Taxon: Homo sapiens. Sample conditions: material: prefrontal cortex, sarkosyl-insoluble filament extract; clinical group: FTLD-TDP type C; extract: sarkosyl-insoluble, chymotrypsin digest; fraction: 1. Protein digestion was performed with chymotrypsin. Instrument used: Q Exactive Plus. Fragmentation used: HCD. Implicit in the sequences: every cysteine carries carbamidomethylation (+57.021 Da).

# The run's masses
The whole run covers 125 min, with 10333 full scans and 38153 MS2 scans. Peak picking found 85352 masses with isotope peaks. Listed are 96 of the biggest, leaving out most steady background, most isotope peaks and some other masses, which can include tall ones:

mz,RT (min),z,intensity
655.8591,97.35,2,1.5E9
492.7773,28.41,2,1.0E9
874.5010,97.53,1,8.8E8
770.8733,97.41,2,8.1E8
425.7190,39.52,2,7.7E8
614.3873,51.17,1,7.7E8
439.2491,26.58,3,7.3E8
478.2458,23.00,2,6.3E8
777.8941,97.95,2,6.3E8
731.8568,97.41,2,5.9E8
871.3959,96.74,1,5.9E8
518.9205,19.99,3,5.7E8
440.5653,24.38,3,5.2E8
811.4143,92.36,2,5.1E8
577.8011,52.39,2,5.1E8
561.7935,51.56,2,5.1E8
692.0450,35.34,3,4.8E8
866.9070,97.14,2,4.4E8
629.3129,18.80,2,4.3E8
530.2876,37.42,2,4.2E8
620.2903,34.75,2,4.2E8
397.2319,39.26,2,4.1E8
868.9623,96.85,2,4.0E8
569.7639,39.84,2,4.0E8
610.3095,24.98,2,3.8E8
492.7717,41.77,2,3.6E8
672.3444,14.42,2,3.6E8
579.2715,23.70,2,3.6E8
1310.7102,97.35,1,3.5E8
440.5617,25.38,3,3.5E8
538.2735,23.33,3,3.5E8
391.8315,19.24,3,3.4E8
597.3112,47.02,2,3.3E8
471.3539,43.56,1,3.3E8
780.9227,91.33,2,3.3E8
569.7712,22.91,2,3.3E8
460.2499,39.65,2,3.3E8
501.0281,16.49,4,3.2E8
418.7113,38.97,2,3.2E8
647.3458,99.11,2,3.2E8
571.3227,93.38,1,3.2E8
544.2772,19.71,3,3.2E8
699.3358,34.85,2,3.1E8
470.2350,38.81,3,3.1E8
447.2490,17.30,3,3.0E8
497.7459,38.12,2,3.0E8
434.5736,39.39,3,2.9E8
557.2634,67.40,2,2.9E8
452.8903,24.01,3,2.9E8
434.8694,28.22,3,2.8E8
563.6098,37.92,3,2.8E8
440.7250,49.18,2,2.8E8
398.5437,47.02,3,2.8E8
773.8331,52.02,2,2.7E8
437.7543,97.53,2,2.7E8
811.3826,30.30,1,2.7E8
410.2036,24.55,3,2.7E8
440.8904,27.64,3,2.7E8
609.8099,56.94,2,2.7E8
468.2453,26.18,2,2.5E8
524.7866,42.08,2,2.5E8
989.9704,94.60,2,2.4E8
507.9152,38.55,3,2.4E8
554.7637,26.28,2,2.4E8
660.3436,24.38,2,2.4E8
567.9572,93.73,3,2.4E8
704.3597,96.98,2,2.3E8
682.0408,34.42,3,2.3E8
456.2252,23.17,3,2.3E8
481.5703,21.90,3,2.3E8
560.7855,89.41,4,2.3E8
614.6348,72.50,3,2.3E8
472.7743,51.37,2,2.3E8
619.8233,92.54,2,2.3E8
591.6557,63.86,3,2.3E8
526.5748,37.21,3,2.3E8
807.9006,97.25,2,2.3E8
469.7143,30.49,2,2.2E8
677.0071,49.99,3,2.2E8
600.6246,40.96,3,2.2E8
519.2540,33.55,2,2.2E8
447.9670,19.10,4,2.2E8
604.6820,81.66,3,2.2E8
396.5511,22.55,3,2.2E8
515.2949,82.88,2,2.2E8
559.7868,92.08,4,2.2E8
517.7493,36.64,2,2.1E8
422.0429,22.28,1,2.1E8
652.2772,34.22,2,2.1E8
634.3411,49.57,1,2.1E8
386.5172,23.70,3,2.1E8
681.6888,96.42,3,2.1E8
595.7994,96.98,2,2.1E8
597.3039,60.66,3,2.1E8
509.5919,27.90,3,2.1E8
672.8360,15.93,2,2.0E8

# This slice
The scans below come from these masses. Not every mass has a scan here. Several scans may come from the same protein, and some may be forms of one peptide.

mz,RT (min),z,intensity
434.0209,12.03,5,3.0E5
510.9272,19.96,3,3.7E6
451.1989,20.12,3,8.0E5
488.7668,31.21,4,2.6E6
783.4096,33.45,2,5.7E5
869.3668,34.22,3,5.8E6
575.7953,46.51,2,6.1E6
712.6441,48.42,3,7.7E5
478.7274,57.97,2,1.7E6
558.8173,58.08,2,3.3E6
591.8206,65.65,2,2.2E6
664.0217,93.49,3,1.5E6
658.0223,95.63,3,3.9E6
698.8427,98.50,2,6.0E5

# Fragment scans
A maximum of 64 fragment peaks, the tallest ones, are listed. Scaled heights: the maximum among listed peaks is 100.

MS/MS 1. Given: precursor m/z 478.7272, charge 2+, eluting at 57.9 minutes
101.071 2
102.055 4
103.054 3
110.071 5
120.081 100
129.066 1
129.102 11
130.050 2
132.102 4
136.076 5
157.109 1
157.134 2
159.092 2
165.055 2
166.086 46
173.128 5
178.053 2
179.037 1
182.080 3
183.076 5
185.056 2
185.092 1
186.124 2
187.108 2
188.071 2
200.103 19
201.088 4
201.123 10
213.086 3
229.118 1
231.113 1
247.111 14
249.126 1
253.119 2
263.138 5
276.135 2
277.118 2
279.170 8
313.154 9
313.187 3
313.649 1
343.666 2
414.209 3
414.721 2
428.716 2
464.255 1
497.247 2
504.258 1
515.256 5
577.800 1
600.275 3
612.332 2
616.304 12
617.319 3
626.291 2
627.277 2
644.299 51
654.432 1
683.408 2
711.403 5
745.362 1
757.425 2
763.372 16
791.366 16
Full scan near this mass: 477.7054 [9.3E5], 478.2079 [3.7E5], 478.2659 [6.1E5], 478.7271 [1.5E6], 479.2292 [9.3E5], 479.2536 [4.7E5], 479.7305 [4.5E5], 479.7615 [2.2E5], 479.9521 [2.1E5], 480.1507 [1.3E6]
Labelled peaks: 166.086 y1 | 313.154 y2 | 414.209 b3 | 515.256 b4 | 644.299 b5 | 791.366 b6 | 497.247 b4-18 | 249.126 b4-18^2 | 626.291 b5-18 | 627.277 b5-17 | 313.649 b5-18^2 | 616.304 a5 | 763.372 a6 | 277.118 internal-EF | 101.071 Q immonium | 102.055 E immonium | 120.081 F immonium
Best match: RQETEFF
Estimated probability: 95%

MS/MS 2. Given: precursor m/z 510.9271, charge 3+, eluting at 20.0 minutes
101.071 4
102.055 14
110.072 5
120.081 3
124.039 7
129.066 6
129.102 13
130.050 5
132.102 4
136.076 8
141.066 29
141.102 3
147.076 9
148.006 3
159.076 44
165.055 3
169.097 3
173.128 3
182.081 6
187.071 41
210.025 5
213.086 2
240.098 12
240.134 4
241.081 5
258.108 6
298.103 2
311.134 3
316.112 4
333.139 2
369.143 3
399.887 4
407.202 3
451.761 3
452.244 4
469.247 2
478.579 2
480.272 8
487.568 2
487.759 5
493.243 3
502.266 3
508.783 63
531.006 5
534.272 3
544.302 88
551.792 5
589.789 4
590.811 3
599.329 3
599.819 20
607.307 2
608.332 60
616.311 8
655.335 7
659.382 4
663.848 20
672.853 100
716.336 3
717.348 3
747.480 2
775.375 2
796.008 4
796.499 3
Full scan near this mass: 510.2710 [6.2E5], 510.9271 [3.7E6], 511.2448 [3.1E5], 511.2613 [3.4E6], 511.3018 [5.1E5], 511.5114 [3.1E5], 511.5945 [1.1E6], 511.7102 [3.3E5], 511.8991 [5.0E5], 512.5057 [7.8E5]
Labelled peaks: 132.102 y1 | 659.382 y7 | 451.761 y9^2 | 480.272 y10^2 | 508.783 y11^2 | 544.302 y12^2 | 608.332 y13^2 | 672.853 y14^2 | 187.071 b2 | 316.112 b3 | 599.329 y13-18^2 | 599.819 y13-17^2 | 663.848 y14-18^2 | 298.103 b3-18 | 159.076 a2 | 129.066 internal-AG | 240.098 internal-EQ-18 | 258.108 internal-EQ | 101.071 Q immonium | 102.055 E immonium
Best match: GEEQAGGSRGVRSGAL
Estimated probability: 99%

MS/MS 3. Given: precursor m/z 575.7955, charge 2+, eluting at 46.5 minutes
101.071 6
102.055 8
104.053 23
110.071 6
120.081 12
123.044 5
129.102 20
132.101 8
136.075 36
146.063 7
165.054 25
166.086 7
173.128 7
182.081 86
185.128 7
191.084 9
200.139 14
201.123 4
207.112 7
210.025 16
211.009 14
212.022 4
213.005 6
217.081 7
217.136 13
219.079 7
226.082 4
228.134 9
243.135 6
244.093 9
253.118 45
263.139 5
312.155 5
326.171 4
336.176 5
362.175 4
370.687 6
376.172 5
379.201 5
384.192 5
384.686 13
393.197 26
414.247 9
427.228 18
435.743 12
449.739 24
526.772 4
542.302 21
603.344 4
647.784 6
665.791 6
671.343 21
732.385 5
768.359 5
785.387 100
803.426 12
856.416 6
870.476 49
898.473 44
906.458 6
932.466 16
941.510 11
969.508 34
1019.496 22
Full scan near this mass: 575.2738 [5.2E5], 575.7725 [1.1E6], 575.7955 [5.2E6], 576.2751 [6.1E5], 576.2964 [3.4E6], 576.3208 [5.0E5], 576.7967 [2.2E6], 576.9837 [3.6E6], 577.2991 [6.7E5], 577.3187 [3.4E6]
Labelled peaks: 182.081 y1 | 253.118 y2 | 414.247 b4 | 542.302 b5 | 671.343 b6 | 336.176 b6^2 | 785.387 b7 | 393.197 b7^2 | 898.473 b8 | 449.739 b8^2 | 969.508 b9 | 263.139 b5-17^2 | 768.359 b7-17 | 384.192 b7-18^2 | 384.686 b7-17^2 | 870.476 a8 | 941.510 a9 | 173.128 internal-SL-28 | 185.128 internal-IA | 200.139 internal-NI-28 | 201.123 internal-SL | 226.082 internal-EN-18 | 228.134 internal-NI | 244.093 internal-EN | 101.071 Q immonium | 102.055 E immonium | 136.075 Y immonium
Best match: GRSLQENIAY
Estimated probability: 95%

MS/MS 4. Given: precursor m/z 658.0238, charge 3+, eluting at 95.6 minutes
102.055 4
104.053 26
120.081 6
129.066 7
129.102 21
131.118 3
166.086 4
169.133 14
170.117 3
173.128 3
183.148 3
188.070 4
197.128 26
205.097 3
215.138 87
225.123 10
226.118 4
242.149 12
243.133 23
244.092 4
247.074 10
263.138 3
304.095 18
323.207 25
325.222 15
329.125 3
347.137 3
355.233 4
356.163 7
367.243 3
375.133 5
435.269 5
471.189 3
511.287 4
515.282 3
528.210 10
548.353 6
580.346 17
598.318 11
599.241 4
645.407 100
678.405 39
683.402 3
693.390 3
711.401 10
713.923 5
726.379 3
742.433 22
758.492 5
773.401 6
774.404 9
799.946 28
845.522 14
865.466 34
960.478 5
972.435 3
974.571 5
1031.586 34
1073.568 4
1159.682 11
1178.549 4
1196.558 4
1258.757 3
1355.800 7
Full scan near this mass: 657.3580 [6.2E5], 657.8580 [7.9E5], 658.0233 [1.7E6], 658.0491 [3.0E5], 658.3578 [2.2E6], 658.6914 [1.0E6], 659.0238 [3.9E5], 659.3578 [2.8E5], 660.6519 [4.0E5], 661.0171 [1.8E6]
Labelled peaks: 166.086 y1 | 435.269 y3 | 548.353 y4 | 645.407 y5 | 323.207 y5^2 | 758.492 y6 | 845.522 y7 | 974.571 y8 | 1031.586 y9 | 1159.682 y10 | 580.346 y10^2 | 1258.757 y11 | 1355.800 y12 | 678.405 y12^2 | 713.923 y13^2 | 742.433 y14^2 | 799.946 y15^2 | 865.466 y16^2 | 243.133 b2 | 225.123 b2-18 | 356.163 b3-18 | 471.189 b4-18 | 528.210 b5-18 | 1196.558 b12-18 | 102.055 a1 | 215.138 a2 | 129.066 internal-GA | 169.133 internal-PV-28 | 197.128 internal-PV | 226.118 internal-GAP | 244.092 internal-DGA | 247.074 internal-MD | 304.095 internal-MDG | 325.222 internal-PVK | 367.243 internal-PIR | 375.133 internal-MDGA | 511.287 internal-PVKGE | 598.318 internal-PVKGES | 104.053 M immonium | 120.081 F immonium
Best match: EIMDGAPVKGESIPIRLF
Estimated probability: 99%

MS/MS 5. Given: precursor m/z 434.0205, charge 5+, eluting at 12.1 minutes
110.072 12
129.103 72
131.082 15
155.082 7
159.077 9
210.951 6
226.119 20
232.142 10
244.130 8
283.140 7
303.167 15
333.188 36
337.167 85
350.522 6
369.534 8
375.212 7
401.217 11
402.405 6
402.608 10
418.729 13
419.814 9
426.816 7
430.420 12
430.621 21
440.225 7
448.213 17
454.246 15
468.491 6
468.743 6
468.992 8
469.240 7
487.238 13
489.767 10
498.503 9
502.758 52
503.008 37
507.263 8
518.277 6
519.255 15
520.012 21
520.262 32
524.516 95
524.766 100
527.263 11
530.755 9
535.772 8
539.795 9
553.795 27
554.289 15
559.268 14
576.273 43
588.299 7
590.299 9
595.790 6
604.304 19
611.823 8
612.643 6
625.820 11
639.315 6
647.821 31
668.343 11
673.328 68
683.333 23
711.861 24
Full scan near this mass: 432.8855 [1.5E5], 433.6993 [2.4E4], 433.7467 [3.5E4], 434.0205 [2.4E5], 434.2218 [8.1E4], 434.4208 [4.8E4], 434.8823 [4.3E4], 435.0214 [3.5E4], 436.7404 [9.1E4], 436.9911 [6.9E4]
Labelled peaks: 232.142 y2 | 333.188 y3 | 448.213 y4 | 519.255 y5 | 576.273 y6 | 673.328 y7 | 337.167 y7^2 | 401.217 y8^2 | 487.238 y10^2 | 530.755 y11^2 | 559.268 y12^2 | 402.405 y20^5 | 419.814 y21^5 | 159.077 b2 | 454.246 b8^2 | 303.167 b8^3 | 489.767 b9^2 | 350.522 b10^3 | 553.795 b11^2 | 369.534 b11^3 | 625.820 b13^2 | 683.333 b14^2 | 588.299 b12-18^2 | 131.082 a2 | 430.420 precursor-18^5 | 430.621 precursor-17^5 | 155.082 internal-PG | 226.119 internal-PGA | 244.130 internal-DK | 110.072 H immonium | 402.608 y20^5 M+1
Best match: ASHIRARDAAGSGDKPGADTGR
Estimated probability: 99%

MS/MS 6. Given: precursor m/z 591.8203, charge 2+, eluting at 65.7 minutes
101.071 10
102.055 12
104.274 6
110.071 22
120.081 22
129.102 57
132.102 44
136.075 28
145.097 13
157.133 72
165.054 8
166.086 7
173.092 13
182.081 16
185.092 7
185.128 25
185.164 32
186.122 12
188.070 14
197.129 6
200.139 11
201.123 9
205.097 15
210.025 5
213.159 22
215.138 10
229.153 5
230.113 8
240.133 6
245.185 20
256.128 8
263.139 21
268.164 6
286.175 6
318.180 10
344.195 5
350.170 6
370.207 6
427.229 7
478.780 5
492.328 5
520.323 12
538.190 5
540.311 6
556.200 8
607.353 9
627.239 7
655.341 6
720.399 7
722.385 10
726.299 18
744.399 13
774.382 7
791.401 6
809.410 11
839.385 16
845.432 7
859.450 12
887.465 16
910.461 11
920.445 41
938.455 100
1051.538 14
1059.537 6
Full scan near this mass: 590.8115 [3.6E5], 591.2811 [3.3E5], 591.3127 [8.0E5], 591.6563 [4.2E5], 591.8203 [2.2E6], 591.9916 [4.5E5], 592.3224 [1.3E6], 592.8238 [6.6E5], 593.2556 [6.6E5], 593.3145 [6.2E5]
Labelled peaks: 132.102 y1 | 245.185 y2 | 213.159 b2 | 520.323 b5 | 607.353 b6 | 722.385 b7 | 809.410 b8 | 938.455 b9 | 1051.538 b10 | 791.401 b8-18 | 920.445 b9-18 | 185.164 a2 | 492.328 a5 | 910.461 a9 | 102.055 E immonium | 110.071 H immonium
Best match: VLVAHSDSEIL
Estimated probability: 99%

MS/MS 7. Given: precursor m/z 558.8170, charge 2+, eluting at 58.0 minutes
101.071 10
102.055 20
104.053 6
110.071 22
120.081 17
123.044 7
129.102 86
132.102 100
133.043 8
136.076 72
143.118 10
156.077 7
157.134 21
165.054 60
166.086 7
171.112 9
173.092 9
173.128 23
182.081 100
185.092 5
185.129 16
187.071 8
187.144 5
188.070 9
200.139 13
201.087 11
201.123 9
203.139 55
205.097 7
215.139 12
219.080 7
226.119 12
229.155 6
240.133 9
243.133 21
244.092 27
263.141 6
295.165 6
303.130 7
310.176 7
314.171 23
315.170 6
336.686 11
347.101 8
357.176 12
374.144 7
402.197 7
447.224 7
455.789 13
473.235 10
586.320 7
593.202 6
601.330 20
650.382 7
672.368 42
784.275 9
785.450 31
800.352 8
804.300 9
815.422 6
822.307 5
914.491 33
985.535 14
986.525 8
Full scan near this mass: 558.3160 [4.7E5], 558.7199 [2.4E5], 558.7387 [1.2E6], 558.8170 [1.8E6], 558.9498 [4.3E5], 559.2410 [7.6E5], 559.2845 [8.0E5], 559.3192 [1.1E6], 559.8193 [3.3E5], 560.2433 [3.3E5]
Labelled peaks: 132.102 y1 | 203.139 y2 | 200.139 b2 | 601.330 b6 | 672.368 b7 | 336.686 b7^2 | 785.450 b8 | 914.491 b9 | 985.535 b10 | 185.129 y2-18 | 314.171 y3-18 | 357.176 b4-17 | 303.130 internal-SSQ | 402.197 internal-SSQV | 101.071 Q immonium | 102.055 E immonium
Best match: AKSSQVAIEAL
Estimated probability: 95%

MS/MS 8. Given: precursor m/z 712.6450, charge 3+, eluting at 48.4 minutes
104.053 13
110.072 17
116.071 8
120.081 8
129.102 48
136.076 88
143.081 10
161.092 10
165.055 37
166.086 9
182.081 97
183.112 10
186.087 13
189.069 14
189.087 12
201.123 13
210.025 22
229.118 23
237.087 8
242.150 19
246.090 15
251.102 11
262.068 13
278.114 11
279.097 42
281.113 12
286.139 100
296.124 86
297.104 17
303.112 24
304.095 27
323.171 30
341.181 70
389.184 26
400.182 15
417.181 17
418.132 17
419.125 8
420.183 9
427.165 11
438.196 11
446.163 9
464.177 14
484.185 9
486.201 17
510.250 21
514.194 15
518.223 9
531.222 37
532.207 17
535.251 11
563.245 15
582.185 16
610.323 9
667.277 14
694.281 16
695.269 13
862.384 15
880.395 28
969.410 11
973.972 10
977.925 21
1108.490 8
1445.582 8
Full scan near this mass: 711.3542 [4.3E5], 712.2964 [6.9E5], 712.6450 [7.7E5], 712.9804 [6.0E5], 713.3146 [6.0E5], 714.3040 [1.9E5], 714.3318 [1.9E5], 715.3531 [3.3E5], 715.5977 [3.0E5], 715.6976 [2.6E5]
Labelled peaks: 182.081 y1 | 297.104 y2 | 486.201 y8^2 | 242.150 b2 | 510.250 b4 | 880.395 b8 | 977.925 b18^2 | 279.097 y2-18 | 427.165 y7-17^2 | 862.384 b8-18 | 969.410 b18-17^2 | 286.139 internal-IDG | 104.053 M immonium | 110.072 H immonium | 136.076 Y immonium
Best match: LQMHPDGTIDGTKDENSDY
Estimated probability: 90%

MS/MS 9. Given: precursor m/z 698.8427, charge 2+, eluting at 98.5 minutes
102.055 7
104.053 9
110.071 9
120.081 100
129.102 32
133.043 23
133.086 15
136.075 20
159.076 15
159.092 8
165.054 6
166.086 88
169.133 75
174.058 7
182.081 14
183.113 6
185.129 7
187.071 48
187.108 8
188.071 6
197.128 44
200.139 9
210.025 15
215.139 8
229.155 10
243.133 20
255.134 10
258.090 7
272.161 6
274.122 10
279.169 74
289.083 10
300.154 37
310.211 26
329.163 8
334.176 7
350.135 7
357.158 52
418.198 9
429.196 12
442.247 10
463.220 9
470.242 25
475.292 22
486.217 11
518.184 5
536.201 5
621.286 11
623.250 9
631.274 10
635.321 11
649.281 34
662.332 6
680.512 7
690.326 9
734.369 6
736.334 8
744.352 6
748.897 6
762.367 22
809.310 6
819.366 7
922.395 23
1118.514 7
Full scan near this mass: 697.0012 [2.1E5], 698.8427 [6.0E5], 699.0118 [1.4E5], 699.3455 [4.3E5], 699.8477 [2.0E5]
Labelled peaks: 166.086 y1 | 279.169 y2 | 475.292 y4 | 635.321 y5 | 187.071 b2 | 300.154 b3 | 429.196 b4 | 486.217 b5 | 649.281 b6 | 762.367 b7 | 922.395 b8 | 1118.514 b10 | 631.274 b6-18 | 744.352 b7-18 | 159.076 a2 | 272.161 a3 | 621.286 a6 | 734.369 a7 | 690.326 precursor-17^2 | 169.133 internal-PV-28 | 185.129 internal-AL | 197.128 internal-PV | 215.139 internal-LE-28 | 243.133 internal-LE | 258.090 internal-CP | 274.122 internal-IC | 310.211 internal-PVL | 334.176 internal-GYI | 350.135 internal-EGY | 357.158 internal-CPV | 463.220 internal-LEGY | 470.242 internal-ICPV | 102.055 E immonium | 120.081 F immonium | 133.043 C(cam) immonium | 136.075 Y immonium
Best match: DALEGYICPVLF
Estimated probability: 99%

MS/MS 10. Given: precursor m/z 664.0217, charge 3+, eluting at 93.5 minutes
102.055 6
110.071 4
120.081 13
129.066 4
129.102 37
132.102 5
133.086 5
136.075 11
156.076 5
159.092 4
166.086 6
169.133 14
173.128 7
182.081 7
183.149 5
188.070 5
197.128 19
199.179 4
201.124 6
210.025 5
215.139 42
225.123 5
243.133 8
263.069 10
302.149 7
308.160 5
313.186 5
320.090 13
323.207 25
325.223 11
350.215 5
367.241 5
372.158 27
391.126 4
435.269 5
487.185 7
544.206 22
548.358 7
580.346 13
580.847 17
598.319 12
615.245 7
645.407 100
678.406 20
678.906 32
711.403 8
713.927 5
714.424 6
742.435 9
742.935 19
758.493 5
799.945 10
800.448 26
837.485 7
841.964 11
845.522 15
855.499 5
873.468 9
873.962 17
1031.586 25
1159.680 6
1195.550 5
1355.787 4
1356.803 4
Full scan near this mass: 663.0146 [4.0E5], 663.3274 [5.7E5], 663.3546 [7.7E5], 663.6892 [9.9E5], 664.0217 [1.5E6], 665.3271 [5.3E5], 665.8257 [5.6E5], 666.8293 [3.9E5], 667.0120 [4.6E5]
Labelled peaks: 166.086 y1 | 435.269 y3 | 548.358 y4 | 645.407 y5 | 323.207 y5^2 | 758.493 y6 | 845.522 y7 | 1031.586 y9 | 1159.680 y10 | 580.346 y10^2 | 678.406 y12^2 | 713.927 y13^2 | 742.435 y14^2 | 799.945 y15^2 | 873.468 y16^2 | 243.133 b2 | 225.123 b2-18 | 372.158 b3-18 | 487.185 b4-18 | 544.206 b5-18 | 615.245 b6-18 | 102.055 a1 | 215.139 a2 | 129.066 internal-GA | 169.133 internal-PV-28 | 173.128 internal-SI-28 | 197.128 internal-PV | 201.124 internal-SI | 263.069 internal-M[Oxidation]D | 320.090 internal-M[Oxidation]DG | 325.223 internal-PVK | 367.241 internal-PIR | 391.126 internal-M[Oxidation]DGA | 598.319 internal-PVKGES | 120.081 F immonium | 580.847 y10^2 M+1 | 678.906 y12^2 M+1 | 714.424 y13^2 M+1 | 742.935 y14^2 M+1 | 800.448 y15^2 M+1 | 873.962 y16^2 M+1
Best match: EIM[Oxidation]DGAPVKGESIPIRLF as its M+2 isotope
Estimated probability: 99%

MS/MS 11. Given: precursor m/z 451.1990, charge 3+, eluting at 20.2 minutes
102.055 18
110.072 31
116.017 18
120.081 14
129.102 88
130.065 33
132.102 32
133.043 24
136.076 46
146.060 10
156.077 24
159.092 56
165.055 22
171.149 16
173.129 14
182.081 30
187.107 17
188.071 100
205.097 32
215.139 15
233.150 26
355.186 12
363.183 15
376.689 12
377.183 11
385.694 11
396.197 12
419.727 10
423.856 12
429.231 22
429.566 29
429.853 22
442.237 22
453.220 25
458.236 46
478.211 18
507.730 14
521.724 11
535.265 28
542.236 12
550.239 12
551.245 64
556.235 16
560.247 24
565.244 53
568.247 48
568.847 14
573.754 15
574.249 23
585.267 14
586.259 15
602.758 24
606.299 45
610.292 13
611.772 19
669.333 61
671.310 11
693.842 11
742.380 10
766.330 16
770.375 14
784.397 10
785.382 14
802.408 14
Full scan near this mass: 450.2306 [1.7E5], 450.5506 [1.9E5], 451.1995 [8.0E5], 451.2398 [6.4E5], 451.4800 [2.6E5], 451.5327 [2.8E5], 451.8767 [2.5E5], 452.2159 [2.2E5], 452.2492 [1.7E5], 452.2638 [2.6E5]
Labelled peaks: 205.097 y1 | 535.265 y4 | 606.299 y5 | 766.330 y6 | 611.772 y11^2 | 586.259 b6 | 574.249 b11^2 | 396.197 b4-18 | 453.220 b5-18 | 568.247 b6-18 | 478.211 b9-18^2 | 521.724 b10-18^2 | 565.244 b11-18^2 | 102.055 a1 | 133.043 C(cam) immonium | 159.092 W immonium
Best match: EGRAGDCARSSW
Estimated probability: 90%

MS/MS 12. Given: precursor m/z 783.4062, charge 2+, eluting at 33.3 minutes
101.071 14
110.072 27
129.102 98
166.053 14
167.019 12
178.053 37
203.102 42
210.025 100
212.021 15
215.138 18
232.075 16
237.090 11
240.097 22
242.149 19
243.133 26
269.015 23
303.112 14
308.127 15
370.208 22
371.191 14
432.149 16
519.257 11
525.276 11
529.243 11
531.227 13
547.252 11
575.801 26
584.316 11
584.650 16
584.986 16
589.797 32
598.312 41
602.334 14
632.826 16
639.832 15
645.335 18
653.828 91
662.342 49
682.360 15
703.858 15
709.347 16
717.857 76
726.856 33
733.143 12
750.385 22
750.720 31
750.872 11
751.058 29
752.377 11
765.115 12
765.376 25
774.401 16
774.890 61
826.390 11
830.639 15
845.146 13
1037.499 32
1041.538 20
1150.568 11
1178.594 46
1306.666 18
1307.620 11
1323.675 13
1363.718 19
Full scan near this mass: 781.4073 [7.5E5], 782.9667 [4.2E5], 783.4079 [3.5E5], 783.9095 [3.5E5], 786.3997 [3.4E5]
Labelled peaks: 525.276 y4 | 1323.675 y13 | 662.342 y13^2 | 726.856 y14^2 | 243.133 b2 | 1041.538 b11 | 1178.594 b12 | 589.797 b12^2 | 1306.666 b13 | 653.828 b13^2 | 717.857 b14^2 | 242.149 y2-18 | 370.208 y3-18 | 371.191 y3-17 | 709.347 b14-17^2 | 215.138 a2 | 774.401 precursor-18^2 | 774.890 precursor-17^2 | 101.071 Q immonium | 110.072 H immonium
Best match: LEGGAIREGGTHQQL
Estimated probability: 90%

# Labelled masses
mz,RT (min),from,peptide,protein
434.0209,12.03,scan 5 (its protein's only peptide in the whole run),ASHIRARDAAGSGDKPGADTGR,MRPL53 (rests on one peptide)
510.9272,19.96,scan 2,GEEQAGGSRGVRSGAL,JPH3
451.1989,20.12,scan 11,EGRAGDCARSSW,JPH3
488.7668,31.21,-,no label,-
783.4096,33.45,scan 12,LEGGAIREGGTHQQL,TAP1
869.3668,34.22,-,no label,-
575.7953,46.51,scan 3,GRSLQENIAY,TAP1
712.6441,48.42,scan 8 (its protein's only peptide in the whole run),LQMHPDGTIDGTKDENSDY,FGF12 (rests on one peptide)
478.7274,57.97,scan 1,RQETEFF,TAP1
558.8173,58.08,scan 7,AKSSQVAIEAL,TAP1
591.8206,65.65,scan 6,VLVAHSDSEIL,JPH3
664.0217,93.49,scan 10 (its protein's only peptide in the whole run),EIM[Oxidation]DGAPVKGESIPIRLF as its M+2 isotope,VPS26A (rests on one peptide)
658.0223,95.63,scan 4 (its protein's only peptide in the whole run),EIMDGAPVKGESIPIRLF,VPS26A (rests on one peptide)
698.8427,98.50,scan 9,DALEGYICPVLF,TMEM38A

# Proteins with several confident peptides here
- Scans 1, 3, 7 and 12: 4 peptides of Antigen peptide transporter 1 (TAP1, Q03518). These scans cover residues 270-276, 361-371, 592-601 and 715-729 of its 748 residues.
- Scans 2, 6 and 11: 3 peptides of Junctophilin-3 (JPH3, Q8WXH2). These scans cover residues 197-207 and 520-547 of its 748 residues.